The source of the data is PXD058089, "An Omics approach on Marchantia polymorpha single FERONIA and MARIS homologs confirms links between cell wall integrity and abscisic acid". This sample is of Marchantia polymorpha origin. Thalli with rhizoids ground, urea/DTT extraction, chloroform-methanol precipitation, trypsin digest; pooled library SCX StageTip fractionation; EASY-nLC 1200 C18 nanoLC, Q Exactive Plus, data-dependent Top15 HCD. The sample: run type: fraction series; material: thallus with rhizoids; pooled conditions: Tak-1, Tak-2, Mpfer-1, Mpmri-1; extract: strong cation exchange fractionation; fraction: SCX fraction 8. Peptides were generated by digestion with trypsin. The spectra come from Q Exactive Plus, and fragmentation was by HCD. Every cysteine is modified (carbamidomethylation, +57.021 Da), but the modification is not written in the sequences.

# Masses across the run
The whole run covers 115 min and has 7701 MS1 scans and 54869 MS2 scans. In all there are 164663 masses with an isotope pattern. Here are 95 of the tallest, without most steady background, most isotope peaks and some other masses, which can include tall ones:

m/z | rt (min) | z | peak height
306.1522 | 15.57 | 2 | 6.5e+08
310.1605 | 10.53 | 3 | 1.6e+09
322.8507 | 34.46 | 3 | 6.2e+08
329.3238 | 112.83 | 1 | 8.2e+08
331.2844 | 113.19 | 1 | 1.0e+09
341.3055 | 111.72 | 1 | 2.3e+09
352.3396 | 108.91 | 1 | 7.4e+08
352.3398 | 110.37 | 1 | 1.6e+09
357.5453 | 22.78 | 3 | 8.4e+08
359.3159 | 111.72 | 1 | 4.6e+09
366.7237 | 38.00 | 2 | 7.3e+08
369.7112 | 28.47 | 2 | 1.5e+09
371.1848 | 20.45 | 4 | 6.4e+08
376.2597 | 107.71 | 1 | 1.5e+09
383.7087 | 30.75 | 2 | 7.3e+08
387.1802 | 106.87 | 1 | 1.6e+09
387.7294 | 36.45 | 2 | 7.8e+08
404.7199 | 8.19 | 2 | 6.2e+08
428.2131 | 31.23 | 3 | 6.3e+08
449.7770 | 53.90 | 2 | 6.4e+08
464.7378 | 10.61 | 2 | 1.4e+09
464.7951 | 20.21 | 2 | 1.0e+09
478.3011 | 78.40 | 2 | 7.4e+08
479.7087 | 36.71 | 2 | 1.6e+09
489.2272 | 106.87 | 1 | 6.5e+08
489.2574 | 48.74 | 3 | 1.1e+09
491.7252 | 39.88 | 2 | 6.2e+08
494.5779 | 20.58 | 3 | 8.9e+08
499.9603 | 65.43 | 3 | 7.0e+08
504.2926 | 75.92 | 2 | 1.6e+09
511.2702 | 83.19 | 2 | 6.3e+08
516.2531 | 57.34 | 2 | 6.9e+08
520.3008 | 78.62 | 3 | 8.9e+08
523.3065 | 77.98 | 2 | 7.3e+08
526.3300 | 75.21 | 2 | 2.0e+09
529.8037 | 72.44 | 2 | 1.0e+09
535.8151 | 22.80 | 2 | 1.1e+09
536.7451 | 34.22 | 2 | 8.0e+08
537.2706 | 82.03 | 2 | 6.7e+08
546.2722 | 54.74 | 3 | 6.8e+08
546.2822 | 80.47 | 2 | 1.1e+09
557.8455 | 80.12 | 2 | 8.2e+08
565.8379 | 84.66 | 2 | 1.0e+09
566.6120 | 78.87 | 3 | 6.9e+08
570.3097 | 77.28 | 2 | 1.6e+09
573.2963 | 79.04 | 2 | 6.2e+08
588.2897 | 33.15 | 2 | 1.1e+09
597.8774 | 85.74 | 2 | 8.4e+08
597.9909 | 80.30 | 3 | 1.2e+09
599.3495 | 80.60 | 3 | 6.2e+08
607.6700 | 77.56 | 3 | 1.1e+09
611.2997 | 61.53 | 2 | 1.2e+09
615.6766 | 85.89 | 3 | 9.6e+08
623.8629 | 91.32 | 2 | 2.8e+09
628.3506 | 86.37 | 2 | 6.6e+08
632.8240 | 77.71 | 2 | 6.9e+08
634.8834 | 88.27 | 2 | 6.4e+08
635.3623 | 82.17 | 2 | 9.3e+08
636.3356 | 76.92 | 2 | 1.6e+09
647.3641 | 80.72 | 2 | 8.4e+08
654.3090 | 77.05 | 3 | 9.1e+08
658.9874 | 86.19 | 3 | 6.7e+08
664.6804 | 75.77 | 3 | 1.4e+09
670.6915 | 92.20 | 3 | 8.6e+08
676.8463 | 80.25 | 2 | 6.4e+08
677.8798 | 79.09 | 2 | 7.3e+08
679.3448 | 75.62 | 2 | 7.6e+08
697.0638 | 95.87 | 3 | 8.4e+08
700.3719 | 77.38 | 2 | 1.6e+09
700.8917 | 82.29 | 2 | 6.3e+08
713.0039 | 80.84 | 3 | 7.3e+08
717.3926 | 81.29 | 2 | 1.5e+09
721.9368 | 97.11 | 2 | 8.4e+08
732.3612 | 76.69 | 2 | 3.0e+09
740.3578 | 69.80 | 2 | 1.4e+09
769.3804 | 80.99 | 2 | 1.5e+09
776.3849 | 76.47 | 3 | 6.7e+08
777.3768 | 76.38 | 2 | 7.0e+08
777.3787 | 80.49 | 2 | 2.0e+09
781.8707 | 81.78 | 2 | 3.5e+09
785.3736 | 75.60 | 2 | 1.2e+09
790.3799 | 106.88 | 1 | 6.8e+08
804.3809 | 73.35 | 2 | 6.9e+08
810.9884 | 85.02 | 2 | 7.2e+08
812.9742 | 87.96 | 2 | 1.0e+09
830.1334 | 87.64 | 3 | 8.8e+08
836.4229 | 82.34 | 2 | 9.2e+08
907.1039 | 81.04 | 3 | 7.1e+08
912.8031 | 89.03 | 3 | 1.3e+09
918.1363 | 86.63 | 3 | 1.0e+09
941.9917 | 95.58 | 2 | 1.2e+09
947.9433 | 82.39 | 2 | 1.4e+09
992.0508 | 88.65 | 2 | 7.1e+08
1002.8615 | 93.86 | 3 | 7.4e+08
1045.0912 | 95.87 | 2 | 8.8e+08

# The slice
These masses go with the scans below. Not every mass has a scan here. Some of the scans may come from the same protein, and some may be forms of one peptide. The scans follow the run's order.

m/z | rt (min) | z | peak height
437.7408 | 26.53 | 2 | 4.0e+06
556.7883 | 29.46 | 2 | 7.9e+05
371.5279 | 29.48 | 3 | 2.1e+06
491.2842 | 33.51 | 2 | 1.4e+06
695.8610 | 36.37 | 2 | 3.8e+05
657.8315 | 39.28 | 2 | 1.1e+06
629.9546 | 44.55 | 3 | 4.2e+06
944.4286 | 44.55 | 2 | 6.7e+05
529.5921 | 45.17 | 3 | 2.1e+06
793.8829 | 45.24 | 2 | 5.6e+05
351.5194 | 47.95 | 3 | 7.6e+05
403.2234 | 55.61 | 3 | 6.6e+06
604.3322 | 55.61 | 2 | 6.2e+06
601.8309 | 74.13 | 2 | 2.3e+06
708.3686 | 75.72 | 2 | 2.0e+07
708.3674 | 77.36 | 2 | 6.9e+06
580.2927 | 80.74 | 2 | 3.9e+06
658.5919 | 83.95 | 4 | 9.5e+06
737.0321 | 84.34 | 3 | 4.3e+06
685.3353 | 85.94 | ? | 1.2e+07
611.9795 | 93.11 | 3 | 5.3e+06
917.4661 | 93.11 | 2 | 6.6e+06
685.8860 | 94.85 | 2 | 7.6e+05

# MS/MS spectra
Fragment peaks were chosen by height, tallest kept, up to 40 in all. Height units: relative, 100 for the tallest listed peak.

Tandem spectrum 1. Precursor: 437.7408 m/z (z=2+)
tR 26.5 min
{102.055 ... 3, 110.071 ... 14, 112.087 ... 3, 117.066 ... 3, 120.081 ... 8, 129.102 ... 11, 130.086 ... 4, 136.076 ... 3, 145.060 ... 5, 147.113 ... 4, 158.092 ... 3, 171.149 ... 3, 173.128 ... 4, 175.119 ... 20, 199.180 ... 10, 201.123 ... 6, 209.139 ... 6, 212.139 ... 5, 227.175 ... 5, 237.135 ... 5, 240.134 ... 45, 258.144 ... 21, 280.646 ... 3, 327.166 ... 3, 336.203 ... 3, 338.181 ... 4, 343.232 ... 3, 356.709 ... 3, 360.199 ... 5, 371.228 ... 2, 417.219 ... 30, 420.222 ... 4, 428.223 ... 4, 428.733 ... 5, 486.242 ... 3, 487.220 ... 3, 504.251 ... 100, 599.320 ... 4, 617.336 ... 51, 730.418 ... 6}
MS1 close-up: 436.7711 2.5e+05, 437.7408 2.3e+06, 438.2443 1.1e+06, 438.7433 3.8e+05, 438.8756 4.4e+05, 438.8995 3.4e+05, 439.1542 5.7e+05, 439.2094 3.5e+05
What each peak is: 175.12 -> y1+, 360.20 -> y3+, 417.22 -> y4+, 504.25 -> y5+, 617.34 -> y6+, 730.42 -> y7+, 145.06 -> b2+, 258.14 -> b3+, 371.23 -> b4+, 158.09 -> y1-NH3+, 486.24 -> y5-H2O+, 487.22 -> y5-NH3+, 599.32 -> y6-H2O+, 356.71 -> y7-H2O++, 240.13 -> b3-H2O+, 117.07 -> a2+, 343.23 -> a4+, 428.73 -> p-H2O++, 173.13 -> internal-SL-CO, 199.18 -> internal-LL-CO, 201.12 -> internal-SL, 227.18 -> internal-LL, 112.09 -> immonium R-NH3
Possible sequences:
1. GSLLSGGQR: 99%
From: ABC transporter B family member 28 (Mp_6g21450, A0AAF6BUJ3)

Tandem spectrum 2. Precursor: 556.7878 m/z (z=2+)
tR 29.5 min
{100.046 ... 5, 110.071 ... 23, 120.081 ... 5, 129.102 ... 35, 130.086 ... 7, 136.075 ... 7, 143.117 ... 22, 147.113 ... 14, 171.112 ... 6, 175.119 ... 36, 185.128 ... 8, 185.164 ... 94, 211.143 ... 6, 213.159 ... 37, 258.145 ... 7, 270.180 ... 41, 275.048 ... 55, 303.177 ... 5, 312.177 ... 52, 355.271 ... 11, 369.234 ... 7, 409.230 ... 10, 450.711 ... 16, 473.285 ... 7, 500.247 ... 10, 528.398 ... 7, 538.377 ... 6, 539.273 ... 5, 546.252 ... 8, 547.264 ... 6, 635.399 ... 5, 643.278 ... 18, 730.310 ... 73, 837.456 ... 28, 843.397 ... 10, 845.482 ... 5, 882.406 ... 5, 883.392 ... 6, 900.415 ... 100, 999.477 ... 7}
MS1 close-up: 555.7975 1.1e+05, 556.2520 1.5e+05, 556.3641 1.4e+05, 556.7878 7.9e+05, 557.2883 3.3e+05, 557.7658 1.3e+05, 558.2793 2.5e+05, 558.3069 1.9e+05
What each peak is: 175.12 -> y1+, 312.18 -> y2+, 643.28 -> y5+, 730.31 -> y6+, 843.40 -> y7+, 900.42 -> y8+, 450.71 -> y8++, 999.48 -> y9+, 500.25 -> y9++, 213.16 -> b2+, 270.18 -> b3+, 882.41 -> y8-H2O+, 883.39 -> y8-NH3+, 185.16 -> a2+, 143.12 -> internal-GI-CO, 171.11 -> internal-GI, 258.15 -> internal-GIS, 110.07 -> immonium H
Possible sequences:
1. LVGISSEDHR: 99%
From: a variant or close relative of Uncharacterized protein (AXG93_1037s1010, A0A176WEB9)

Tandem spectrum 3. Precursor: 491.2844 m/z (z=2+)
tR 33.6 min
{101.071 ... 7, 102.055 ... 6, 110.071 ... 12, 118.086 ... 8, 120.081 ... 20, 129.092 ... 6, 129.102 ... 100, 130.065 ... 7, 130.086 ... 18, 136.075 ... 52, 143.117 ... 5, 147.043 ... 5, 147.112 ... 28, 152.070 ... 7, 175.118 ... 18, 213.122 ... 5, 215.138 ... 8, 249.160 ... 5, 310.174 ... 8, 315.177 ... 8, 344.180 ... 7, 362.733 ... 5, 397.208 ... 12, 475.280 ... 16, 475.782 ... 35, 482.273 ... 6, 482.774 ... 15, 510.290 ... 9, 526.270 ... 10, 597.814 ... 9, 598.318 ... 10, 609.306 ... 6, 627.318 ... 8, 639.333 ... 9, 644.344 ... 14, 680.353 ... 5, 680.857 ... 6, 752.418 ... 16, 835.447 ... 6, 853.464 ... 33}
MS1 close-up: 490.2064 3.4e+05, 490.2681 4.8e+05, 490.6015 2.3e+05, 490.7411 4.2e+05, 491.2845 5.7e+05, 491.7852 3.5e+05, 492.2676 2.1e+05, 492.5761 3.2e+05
What each peak is: 147.11 -> y1+, 310.17 -> y2+, 397.21 -> y3+, 510.29 -> y4+, 639.33 -> y5+, 752.42 -> y6+, 853.46 -> y7+, 835.45 -> b7+, 129.10 -> y1-H2O+, 130.09 -> y1-NH3+, 213.12 -> b2-NH3+, 482.27 -> p-H2O++, 482.77 -> p-NH3++, 344.18 -> internal-TIE, 102.06 -> immonium E, 136.08 -> immonium Y
Possible sequences:
1. KTIEISYK: 99%
From: Uncharacterized protein (AXG93_1037s1010, A0A176WEB9)

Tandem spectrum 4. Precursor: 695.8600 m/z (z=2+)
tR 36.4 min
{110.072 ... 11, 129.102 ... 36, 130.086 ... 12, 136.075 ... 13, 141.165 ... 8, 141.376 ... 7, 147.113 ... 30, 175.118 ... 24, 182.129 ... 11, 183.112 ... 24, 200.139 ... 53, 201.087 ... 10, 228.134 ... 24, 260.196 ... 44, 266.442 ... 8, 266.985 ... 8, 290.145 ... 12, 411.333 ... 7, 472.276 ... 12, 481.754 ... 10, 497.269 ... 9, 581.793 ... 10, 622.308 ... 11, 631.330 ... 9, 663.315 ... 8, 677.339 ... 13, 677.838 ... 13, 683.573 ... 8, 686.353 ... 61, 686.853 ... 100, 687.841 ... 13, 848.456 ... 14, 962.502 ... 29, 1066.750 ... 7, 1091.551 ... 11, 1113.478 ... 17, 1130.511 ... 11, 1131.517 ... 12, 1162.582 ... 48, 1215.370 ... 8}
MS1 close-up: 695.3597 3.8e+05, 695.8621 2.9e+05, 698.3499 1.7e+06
What each peak is: no ion series assigned
Possible sequences: unidentified

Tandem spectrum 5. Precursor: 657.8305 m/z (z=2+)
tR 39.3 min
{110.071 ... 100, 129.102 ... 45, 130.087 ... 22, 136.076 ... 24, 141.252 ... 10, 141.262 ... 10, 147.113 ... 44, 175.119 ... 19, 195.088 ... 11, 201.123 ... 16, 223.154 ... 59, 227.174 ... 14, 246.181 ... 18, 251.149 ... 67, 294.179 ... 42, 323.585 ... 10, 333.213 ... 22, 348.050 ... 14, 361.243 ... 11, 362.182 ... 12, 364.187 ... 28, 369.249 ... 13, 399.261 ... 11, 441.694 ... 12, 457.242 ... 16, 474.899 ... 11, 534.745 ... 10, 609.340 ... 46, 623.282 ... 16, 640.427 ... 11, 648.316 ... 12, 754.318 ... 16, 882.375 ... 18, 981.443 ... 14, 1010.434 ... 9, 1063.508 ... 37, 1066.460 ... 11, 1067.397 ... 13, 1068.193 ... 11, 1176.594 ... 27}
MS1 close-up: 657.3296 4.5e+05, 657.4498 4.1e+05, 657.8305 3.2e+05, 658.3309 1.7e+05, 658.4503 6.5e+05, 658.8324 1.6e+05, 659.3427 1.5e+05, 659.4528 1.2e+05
What each peak is: 147.11 -> y1+, 246.18 -> y2+, 333.21 -> y3+, 1063.51 -> y9+, 1176.59 -> y10+, 251.15 -> b2+, 623.28 -> b5+, 754.32 -> b6+, 882.38 -> b7+, 441.69 -> b7++, 981.44 -> b8+, 534.75 -> b9++, 129.10 -> y1-H2O+, 130.09 -> y1-NH3+, 362.18 -> b3-H2O+, 223.15 -> a2+, 648.32 -> p-H2O++, 110.07 -> immonium H
Possible sequences:
1. HLEENMQVSVK isolated at M+1: 99%
From: Phenylalanine ammonia-lyase (Mp_4g14110, A0AAF6B9R2)

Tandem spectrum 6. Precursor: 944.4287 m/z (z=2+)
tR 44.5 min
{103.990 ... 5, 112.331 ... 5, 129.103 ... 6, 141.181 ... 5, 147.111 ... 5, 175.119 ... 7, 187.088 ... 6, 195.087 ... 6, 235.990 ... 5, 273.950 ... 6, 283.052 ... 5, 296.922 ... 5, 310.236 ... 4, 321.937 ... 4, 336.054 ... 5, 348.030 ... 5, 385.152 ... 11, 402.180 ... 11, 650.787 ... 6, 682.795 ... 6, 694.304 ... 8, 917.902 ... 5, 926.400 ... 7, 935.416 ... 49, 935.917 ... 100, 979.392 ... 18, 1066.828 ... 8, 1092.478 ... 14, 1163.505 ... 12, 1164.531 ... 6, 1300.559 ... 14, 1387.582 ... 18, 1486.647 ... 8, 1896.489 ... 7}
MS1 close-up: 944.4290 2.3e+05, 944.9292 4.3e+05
What each peak is: 175.12 -> y1+, 979.39 -> y8+, 1092.48 -> y9+, 1163.51 -> y10+, 1300.56 -> y11+, 650.79 -> y11++, 1387.58 -> y12+, 694.30 -> y12++, 1486.65 -> y13+, 402.18 -> b3+, 385.15 -> b3-NH3+, 935.42 -> p-H2O++, 935.92 -> p-NH3++
Possible sequences:
1. QCLVSHALSSENEEER: 90%
From: Phenylalanine ammonia-lyase (Mp_4g14110, A0AAF6B9R2)

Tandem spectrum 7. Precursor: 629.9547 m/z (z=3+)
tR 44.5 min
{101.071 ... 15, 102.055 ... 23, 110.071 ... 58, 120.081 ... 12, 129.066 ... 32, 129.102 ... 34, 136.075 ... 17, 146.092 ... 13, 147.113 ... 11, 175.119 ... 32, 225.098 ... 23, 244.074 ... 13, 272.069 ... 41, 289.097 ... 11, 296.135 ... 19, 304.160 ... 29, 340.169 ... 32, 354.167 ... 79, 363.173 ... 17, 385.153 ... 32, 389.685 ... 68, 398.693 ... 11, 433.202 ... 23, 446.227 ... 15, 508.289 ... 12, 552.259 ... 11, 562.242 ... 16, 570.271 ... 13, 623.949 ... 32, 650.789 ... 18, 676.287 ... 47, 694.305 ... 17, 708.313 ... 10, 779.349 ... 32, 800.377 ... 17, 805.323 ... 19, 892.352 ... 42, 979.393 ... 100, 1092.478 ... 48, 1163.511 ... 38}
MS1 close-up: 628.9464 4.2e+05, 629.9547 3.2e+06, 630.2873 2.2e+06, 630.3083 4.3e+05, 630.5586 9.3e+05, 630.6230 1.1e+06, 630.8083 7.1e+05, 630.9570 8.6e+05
The same neutral mass as scan 6, in a different charge state and at about the same time. Recurring here: that scan's y1+, y8+, y9+, y10+, y11++ and y12++.
What each peak is: 175.12 -> y1+, 304.16 -> y2+, 433.20 -> y3+, 562.24 -> y4+, 676.29 -> y5+, 805.32 -> y6+, 892.35 -> y7+, 979.39 -> y8+, 1092.48 -> y9+, 1163.51 -> y10+, 650.79 -> y11++, 694.31 -> y12++, 800.38 -> y14++, 289.10 -> b2+, 363.17 -> b6++, 398.69 -> b7++, 272.07 -> b2-NH3+, 385.15 -> b3-NH3+, 570.27 -> b5-H2O+, 708.31 -> b6-NH3+, 354.17 -> b6-H2O++, 779.35 -> b7-NH3+, 389.69 -> b7-H2O++, 446.23 -> b8-H2O++, 101.07 -> a1+, 623.95 -> p-H2O+++, 225.10 -> internal-SH, 296.14 -> internal-SHA, 102.06 -> immonium E, 110.07 -> immonium H
Possible sequences:
1. QCLVSHALSSENEEER: 99%
From: Phenylalanine ammonia-lyase (Mp_4g14110, A0AAF6B9R2)

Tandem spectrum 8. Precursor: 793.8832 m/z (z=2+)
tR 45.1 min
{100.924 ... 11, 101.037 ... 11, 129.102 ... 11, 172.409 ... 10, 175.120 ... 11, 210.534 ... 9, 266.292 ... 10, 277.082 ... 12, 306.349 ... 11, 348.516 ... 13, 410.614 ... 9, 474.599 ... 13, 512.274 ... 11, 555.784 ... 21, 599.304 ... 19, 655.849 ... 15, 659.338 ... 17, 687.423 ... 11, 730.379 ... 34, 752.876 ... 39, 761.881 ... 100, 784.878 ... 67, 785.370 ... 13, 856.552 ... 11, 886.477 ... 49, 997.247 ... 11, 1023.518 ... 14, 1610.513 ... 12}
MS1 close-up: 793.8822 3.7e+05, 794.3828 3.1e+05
What each peak is: 175.12 -> y1+, 659.34 -> y6+, 730.38 -> y7+, 886.48 -> y9+, 1023.52 -> y10+, 512.27 -> y10++, 555.78 -> y11++, 599.30 -> y12++, 655.85 -> y13++, 277.08 -> b2+, 761.88 -> p-CH4SO++, 784.88 -> p-H2O++, 785.37 -> p-NH3++
Possible sequences:
1. EM[Oxidation]LSSHGVAAEINGR: 99%
From: FAS1 domain-containing protein (AXG93_115s1660, A0A176W7U6)

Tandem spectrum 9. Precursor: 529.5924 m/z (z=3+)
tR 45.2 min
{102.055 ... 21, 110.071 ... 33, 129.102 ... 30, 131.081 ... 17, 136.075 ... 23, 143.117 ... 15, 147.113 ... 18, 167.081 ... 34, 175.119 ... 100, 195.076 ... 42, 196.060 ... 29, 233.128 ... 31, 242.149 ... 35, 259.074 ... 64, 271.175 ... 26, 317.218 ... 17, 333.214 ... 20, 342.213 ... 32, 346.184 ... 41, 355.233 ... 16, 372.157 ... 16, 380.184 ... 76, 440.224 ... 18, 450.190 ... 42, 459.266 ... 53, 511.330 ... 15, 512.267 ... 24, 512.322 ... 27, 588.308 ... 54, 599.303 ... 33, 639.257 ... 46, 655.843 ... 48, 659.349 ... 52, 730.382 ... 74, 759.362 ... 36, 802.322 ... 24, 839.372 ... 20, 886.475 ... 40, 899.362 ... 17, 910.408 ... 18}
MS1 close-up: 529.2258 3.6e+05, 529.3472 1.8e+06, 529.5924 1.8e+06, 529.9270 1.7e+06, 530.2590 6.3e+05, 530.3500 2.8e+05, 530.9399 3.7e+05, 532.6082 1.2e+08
The same neutral mass as scan 8, in a different charge state and at about the same time. Shared peaks include that scan's y1+, y6+, y7+, y9+, y10++, y12++ and y13++.
What each peak is: 175.12 -> y1+, 346.18 -> y3+, 459.27 -> y4+, 588.31 -> y5+, 659.35 -> y6+, 730.38 -> y7+, 886.48 -> y9+, 512.27 -> y10++, 599.30 -> y12++, 655.84 -> y13++, 259.07 -> b2-H2O+, 372.16 -> b3-H2O+, 839.37 -> b8-H2O+, 910.41 -> b9-H2O+, 102.06 -> a1+, 242.15 -> internal-VAA, 110.07 -> immonium H
Possible sequences:
1. EM[Oxidation]LSSHGVAAEINGR: 99%
From: FAS1 domain-containing protein (AXG93_115s1660, A0A176W7U6)

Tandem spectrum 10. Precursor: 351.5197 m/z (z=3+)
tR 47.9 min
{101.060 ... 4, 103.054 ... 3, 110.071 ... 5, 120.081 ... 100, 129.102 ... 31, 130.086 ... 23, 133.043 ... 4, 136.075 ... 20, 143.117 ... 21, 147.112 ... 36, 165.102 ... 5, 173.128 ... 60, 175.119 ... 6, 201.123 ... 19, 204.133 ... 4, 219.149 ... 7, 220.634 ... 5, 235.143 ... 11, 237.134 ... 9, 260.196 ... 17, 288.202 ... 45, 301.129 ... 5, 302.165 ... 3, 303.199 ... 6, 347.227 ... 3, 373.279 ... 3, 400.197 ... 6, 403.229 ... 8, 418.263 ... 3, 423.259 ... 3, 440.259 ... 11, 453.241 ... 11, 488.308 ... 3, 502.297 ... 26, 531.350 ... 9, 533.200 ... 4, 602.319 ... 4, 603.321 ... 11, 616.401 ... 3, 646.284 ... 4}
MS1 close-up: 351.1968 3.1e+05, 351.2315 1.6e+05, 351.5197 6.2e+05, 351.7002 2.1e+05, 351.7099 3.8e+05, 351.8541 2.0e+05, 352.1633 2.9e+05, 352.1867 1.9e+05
What each peak is: 147.11 -> y1+, 260.20 -> y2+, 373.28 -> y3+, 488.31 -> y4+, 616.40 -> y5+, 453.24 -> y7++, 129.10 -> y1-H2O+, 130.09 -> y1-NH3+, 533.20 -> internal-CEKD, 120.08 -> immonium F, 133.04 -> immonium C(cam)
Possible sequences:
1. FCEKDLLK: 99%
From: Phenylalanine ammonia-lyase (Mp_4g14110, A0AAF6B9R2)

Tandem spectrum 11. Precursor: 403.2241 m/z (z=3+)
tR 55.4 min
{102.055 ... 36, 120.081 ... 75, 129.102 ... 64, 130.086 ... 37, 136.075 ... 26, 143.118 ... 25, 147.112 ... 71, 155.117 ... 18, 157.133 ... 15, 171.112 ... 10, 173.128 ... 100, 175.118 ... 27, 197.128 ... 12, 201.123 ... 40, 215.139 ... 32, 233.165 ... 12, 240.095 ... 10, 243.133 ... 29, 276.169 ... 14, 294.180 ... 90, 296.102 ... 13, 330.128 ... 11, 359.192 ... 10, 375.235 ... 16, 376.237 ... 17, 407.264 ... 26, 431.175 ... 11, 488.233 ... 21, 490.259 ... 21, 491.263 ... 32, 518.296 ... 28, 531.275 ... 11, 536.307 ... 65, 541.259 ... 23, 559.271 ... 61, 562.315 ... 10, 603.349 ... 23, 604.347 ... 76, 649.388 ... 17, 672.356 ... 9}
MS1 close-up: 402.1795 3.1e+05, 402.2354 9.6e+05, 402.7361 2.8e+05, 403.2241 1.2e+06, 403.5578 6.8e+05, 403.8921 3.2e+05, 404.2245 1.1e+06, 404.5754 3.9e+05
What each peak is: 147.11 -> y1+, 294.18 -> y2+, 407.26 -> y3+, 536.31 -> y4+, 649.39 -> y5+, 359.19 -> b3+, 488.23 -> b4+, 559.27 -> b5+, 672.36 -> b6+, 531.28 -> b9++, 129.10 -> y1-H2O+, 130.09 -> y1-NH3+, 276.17 -> y2-H2O+, 518.30 -> y4-H2O+, 541.26 -> b5-H2O+, 215.14 -> internal-IE-CO, 243.13 -> internal-IE, 330.13 -> internal-EEA, 431.18 -> internal-TEEA, 102.06 -> immonium E, 120.08 -> immonium F
Possible sequences:
1. KTEEAIEIFK: 99%
From: Phenylalanine ammonia-lyase (Mp_4g14110, A0AAF6B9R2)

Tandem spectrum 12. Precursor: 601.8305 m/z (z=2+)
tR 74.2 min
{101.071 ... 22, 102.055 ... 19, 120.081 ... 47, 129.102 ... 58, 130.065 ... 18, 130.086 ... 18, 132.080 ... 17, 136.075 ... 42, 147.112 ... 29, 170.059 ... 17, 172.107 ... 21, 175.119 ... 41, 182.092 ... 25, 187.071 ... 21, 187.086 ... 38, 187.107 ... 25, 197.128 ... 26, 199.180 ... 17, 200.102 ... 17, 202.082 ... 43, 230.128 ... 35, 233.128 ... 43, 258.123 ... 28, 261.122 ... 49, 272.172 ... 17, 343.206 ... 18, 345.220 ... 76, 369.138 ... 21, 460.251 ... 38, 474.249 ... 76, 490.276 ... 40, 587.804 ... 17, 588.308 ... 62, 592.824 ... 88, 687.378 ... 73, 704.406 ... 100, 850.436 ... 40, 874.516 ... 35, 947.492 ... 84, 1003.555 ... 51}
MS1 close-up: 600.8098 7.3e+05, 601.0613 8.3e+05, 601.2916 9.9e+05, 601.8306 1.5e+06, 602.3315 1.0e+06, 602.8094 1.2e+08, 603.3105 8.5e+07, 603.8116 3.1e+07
What each peak is: 175.12 -> y1+, 272.17 -> y2+, 343.21 -> y3+, 490.28 -> y4+, 704.41 -> y6+, 874.52 -> y8+, 1003.56 -> y9+, 200.10 -> b2+, 687.38 -> y6-NH3+, 182.09 -> b2-H2O+, 369.14 -> b4-NH3+, 101.07 -> a1+, 172.11 -> a2+, 592.82 -> p-H2O++, 102.06 -> immonium E, 120.08 -> immonium F
Possible sequences:
1. QAEGITIFAPR: 99%
From: FAS1 domain-containing protein (AXG93_115s1660, A0A176W7U6)

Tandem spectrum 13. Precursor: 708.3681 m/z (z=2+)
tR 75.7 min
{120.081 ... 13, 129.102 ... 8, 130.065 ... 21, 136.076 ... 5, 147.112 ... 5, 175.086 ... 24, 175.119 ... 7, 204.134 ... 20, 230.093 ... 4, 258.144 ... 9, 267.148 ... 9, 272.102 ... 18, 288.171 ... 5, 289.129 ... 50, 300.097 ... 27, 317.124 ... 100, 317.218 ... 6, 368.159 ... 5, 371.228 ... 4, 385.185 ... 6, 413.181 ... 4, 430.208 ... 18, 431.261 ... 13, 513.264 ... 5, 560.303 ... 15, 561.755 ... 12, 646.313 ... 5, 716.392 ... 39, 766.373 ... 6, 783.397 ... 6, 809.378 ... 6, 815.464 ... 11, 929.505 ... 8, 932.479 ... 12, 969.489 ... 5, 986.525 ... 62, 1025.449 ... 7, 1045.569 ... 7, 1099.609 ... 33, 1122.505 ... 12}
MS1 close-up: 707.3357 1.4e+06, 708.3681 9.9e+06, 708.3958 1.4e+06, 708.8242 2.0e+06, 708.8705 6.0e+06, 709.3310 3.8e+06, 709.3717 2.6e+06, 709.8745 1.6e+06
What each peak is: no ion series assigned
Possible sequences: not identified

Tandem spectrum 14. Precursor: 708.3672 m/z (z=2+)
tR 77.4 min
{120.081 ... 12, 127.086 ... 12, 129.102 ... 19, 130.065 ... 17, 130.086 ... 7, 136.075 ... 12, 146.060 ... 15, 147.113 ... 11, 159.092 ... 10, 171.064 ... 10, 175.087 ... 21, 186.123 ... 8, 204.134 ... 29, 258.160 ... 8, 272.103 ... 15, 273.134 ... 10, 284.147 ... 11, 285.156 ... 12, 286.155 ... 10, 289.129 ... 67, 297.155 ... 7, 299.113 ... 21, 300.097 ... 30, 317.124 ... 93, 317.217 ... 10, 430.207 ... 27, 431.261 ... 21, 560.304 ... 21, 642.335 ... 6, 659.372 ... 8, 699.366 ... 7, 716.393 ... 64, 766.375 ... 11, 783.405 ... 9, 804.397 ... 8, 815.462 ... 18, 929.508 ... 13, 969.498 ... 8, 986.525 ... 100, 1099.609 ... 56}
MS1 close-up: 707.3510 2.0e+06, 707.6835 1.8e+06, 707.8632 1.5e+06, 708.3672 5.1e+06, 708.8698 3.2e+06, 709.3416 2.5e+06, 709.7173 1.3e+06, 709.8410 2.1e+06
What each peak is: no ion series assigned
Possible sequences: no peptide assigned

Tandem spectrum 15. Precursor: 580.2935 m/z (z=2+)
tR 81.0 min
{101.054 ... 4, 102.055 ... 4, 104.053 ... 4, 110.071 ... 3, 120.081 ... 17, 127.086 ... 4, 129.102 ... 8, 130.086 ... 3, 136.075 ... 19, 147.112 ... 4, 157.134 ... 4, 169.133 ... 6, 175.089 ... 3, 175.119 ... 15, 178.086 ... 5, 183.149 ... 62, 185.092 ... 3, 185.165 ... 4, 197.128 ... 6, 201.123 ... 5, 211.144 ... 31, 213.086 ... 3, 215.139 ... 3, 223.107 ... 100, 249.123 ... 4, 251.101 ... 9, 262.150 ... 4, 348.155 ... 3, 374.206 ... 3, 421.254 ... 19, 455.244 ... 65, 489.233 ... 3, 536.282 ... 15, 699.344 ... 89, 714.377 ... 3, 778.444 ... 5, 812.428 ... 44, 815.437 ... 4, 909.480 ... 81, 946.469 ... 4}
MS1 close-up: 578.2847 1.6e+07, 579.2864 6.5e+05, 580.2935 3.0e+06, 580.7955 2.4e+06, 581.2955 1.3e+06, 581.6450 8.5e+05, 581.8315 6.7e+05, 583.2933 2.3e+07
What each peak is: 175.12 -> y1+, 421.25 -> y3+, 536.28 -> y4+, 699.34 -> y5+, 812.43 -> y6+, 909.48 -> y7+, 455.24 -> y7++, 251.10 -> b2+, 348.16 -> b3+, 223.11 -> a2+, 183.15 -> internal-PL-CO, 211.14 -> internal-PL, 374.21 -> internal-YPL, 489.23 -> internal-PLYD, 120.08 -> immonium F, 136.08 -> immonium Y
Possible sequences:
1. SYPLYDFVR: 99%
From: Phenylalanine ammonia-lyase (Mp_4g14110, A0AAF6B9R2)

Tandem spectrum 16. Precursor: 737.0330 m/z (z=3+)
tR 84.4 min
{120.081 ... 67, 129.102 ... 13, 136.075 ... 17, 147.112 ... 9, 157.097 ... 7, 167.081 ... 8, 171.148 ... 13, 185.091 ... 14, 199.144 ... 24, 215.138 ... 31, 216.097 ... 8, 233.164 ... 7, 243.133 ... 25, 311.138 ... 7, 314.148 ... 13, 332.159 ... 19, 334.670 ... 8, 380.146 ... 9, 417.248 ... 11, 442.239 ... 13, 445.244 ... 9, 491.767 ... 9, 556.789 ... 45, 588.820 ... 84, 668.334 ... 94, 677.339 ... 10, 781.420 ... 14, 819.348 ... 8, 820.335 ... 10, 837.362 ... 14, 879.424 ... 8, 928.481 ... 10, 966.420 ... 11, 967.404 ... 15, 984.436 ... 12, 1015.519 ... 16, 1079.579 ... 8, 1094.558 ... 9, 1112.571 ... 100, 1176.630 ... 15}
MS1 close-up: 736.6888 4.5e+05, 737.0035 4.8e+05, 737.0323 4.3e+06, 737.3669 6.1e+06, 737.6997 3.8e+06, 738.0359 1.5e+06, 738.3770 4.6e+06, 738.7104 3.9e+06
What each peak is: 147.11 -> y1+, 442.24 -> y4+, 668.33 -> y6+, 334.67 -> y6++, 781.42 -> y7+, 928.48 -> y8+, 1015.52 -> y9+, 1112.57 -> y10+, 556.79 -> y10++, 243.13 -> b2+, 837.36 -> b7+, 984.44 -> b8+, 129.10 -> y1-H2O+, 1094.56 -> y10-H2O+, 819.35 -> b7-H2O+, 820.34 -> b7-NH3+, 966.42 -> b8-H2O+, 967.40 -> b8-NH3+, 215.14 -> a2+, 157.10 -> internal-PS-CO, 167.08 -> internal-PS-H2O, 185.09 -> internal-PS, 216.10 -> internal-SQ, 311.14 -> internal-YF, 314.15 -> internal-PSF-H2O, 332.16 -> internal-PSF, 445.24 -> internal-FIPS, 120.08 -> immonium F, 136.08 -> immonium Y
Possible sequences:
1. LEDTSQYFIPSFIPEHASK: 99%
From: a variant or close relative of Uncharacterized protein (AXG93_1037s1010, A0A176WEB9)

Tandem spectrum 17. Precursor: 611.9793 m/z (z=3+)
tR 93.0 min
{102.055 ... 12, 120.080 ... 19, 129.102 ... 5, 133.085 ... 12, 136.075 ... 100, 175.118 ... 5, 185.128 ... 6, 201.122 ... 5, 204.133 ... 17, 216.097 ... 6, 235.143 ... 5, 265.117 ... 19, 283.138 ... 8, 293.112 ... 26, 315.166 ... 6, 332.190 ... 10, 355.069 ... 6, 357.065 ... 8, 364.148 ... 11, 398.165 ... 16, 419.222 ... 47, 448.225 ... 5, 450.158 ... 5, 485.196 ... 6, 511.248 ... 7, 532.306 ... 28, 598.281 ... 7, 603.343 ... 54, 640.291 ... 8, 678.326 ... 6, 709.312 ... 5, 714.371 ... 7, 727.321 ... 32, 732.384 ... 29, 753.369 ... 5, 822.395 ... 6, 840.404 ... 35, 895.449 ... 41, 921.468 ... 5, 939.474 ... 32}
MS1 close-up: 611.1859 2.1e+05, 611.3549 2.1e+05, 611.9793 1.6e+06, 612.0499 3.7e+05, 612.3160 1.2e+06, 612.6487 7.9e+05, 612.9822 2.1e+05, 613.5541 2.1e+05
What each peak is: 204.13 -> y2+, 332.19 -> y3+, 419.22 -> y4+, 532.31 -> y5+, 603.34 -> y6+, 732.38 -> y7+, 895.45 -> y8+, 448.23 -> y8++, 485.20 -> b5+, 598.28 -> b6+, 727.32 -> b7+, 840.40 -> b8+, 939.47 -> b9+, 129.10 -> y1-H2O+, 315.17 -> y3-NH3+, 714.37 -> y7-H2O+, 709.31 -> b7-H2O+, 822.40 -> b8-H2O+, 921.47 -> b9-H2O+, 185.13 -> internal-AI, 201.12 -> internal-IS, 216.10 -> internal-SQ, 265.12 -> internal-YE-CO, 283.14 -> internal-PGQ, 293.11 -> internal-YE, 364.15 -> internal-YEA, 398.17 -> internal-PGQD, 511.25 -> internal-PGQDI, 640.29 -> internal-PGQDIE, 102.06 -> immonium E, 136.08 -> immonium Y
Possible sequences:
1. SPGQDIELVYEAISQGK: 99%
From: Phenylalanine ammonia-lyase (Mp_4g14110, A0AAF6B9R2)

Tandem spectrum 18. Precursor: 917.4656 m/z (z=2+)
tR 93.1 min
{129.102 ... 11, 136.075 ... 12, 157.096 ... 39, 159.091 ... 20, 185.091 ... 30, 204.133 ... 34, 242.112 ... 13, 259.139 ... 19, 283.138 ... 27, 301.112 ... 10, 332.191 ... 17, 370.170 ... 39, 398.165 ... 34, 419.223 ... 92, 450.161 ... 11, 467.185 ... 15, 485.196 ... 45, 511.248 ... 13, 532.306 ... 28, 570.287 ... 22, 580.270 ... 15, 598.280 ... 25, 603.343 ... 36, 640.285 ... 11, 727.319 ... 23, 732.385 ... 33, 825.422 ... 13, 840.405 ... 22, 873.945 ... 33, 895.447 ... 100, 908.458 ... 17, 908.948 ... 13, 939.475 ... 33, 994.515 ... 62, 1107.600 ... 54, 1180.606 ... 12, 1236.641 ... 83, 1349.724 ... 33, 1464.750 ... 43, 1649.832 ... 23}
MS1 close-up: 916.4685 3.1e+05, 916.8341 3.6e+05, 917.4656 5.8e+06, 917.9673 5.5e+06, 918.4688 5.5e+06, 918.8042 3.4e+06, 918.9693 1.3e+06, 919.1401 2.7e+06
The same neutral mass as scan 17, in a different charge state and at about the same time. The peaks in common include scan 17's b9+, y2+, y3+, y4+, y5+, y6+, y7+ and y8+.
What each peak is: 204.13 -> y2+, 332.19 -> y3+, 419.22 -> y4+, 532.31 -> y5+, 603.34 -> y6+, 732.39 -> y7+, 895.45 -> y8+, 994.52 -> y9+, 1107.60 -> y10+, 1236.64 -> y11+, 1349.72 -> y12+, 1464.75 -> y13+, 1649.83 -> y15+, 825.42 -> y15++, 873.95 -> y16++, 185.09 -> b2+, 242.11 -> b3+, 370.17 -> b4+, 485.20 -> b5+, 598.28 -> b6+, 727.32 -> b7+, 840.41 -> b8+, 939.48 -> b9+, 129.10 -> y1-H2O+, 467.19 -> b5-H2O+, 580.27 -> b6-H2O+, 157.10 -> a2+, 570.29 -> a6+, 908.46 -> p-H2O++, 908.95 -> p-NH3++, 283.14 -> internal-PGQ, 301.11 -> internal-GQD, 398.17 -> internal-PGQD, 511.25 -> internal-PGQDI, 136.08 -> immonium Y
Possible sequences:
1. SPGQDIELVYEAISQGK: 99%
From: Phenylalanine ammonia-lyase (Mp_4g14110, A0AAF6B9R2)

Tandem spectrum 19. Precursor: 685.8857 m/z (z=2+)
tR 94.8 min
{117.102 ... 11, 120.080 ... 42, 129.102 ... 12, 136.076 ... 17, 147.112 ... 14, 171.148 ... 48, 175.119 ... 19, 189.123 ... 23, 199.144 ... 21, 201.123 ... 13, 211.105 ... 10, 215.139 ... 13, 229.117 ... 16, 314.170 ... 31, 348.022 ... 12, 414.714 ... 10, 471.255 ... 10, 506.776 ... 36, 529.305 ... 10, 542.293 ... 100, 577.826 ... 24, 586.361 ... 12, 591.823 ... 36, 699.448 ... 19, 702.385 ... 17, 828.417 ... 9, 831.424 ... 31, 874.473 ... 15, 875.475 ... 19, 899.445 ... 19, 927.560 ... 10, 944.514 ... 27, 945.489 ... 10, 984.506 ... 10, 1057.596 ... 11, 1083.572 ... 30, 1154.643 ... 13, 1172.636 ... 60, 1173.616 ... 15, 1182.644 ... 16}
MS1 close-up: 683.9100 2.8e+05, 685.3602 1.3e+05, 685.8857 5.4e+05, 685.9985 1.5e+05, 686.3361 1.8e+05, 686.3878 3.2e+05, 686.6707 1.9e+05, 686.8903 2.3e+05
What each peak is: no ion series assigned
Possible sequences: not identified

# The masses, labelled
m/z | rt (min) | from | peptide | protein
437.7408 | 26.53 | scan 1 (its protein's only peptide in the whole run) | GSLLSGGQR | ABC transporter B family member 28 (A0AAF6BUJ3) (rests on one peptide)
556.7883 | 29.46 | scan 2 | LVGISSEDHR | a variant or close relative of Uncharacterized protein (A0A176WEB9)
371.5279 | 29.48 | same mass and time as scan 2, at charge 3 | LVGISSEDHR | a variant or close relative of Uncharacterized protein (A0A176WEB9)
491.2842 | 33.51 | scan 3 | KTIEISYK | Uncharacterized protein (A0A176WEB9)
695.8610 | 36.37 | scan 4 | not assigned | -
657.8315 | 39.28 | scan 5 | HLEENMQVSVK isolated at M+1 | Phenylalanine ammonia-lyase (A0AAF6B9R2)
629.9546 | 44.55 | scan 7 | QCLVSHALSSENEEER | Phenylalanine ammonia-lyase (A0AAF6B9R2)
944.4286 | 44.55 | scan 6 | QCLVSHALSSENEEER | Phenylalanine ammonia-lyase (A0AAF6B9R2)
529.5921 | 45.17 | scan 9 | EM[Oxidation]LSSHGVAAEINGR | FAS1 domain-containing protein (A0A176W7U6)
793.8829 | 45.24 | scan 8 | EM[Oxidation]LSSHGVAAEINGR | FAS1 domain-containing protein (A0A176W7U6)
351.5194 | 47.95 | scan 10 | FCEKDLLK | Phenylalanine ammonia-lyase (A0AAF6B9R2)
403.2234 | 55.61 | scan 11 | KTEEAIEIFK | Phenylalanine ammonia-lyase (A0AAF6B9R2)
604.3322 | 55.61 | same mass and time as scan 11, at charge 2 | KTEEAIEIFK | Phenylalanine ammonia-lyase (A0AAF6B9R2)
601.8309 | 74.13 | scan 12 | QAEGITIFAPR | FAS1 domain-containing protein (A0A176W7U6)
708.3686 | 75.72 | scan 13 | not assigned | -
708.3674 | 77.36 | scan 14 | not assigned | -
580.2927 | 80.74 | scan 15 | SYPLYDFVR | Phenylalanine ammonia-lyase (A0AAF6B9R2)
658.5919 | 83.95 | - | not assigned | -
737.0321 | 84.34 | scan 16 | LEDTSQYFIPSFIPEHASK | a variant or close relative of Uncharacterized protein (A0A176WEB9)
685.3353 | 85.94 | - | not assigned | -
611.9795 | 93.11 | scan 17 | SPGQDIELVYEAISQGK | Phenylalanine ammonia-lyase (A0AAF6B9R2)
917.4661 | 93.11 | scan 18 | SPGQDIELVYEAISQGK | Phenylalanine ammonia-lyase (A0AAF6B9R2)
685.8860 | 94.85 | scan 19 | not assigned | -

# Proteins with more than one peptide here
- Scans 2, 3 and 16: 3 peptides of Uncharacterized protein (AXG93_1037s1010, A0A176WEB9) or of its close relatives.
- Scans 5, 6, 7, 10, 11, 15, 17 and 18: 6 peptides of Phenylalanine ammonia-lyase (Mp_4g14110, A0AAF6B9R2). These scans cover residues 513-522, 540-550, 574-581, 608-623, 668-676 and 690-706 of its 732 residues.
- Scans 8, 9 and 12: 2 peptides of FAS1 domain-containing protein (AXG93_115s1660, A0A176W7U6). These scans cover residues 48-62 and 222-232 of its 416 residues.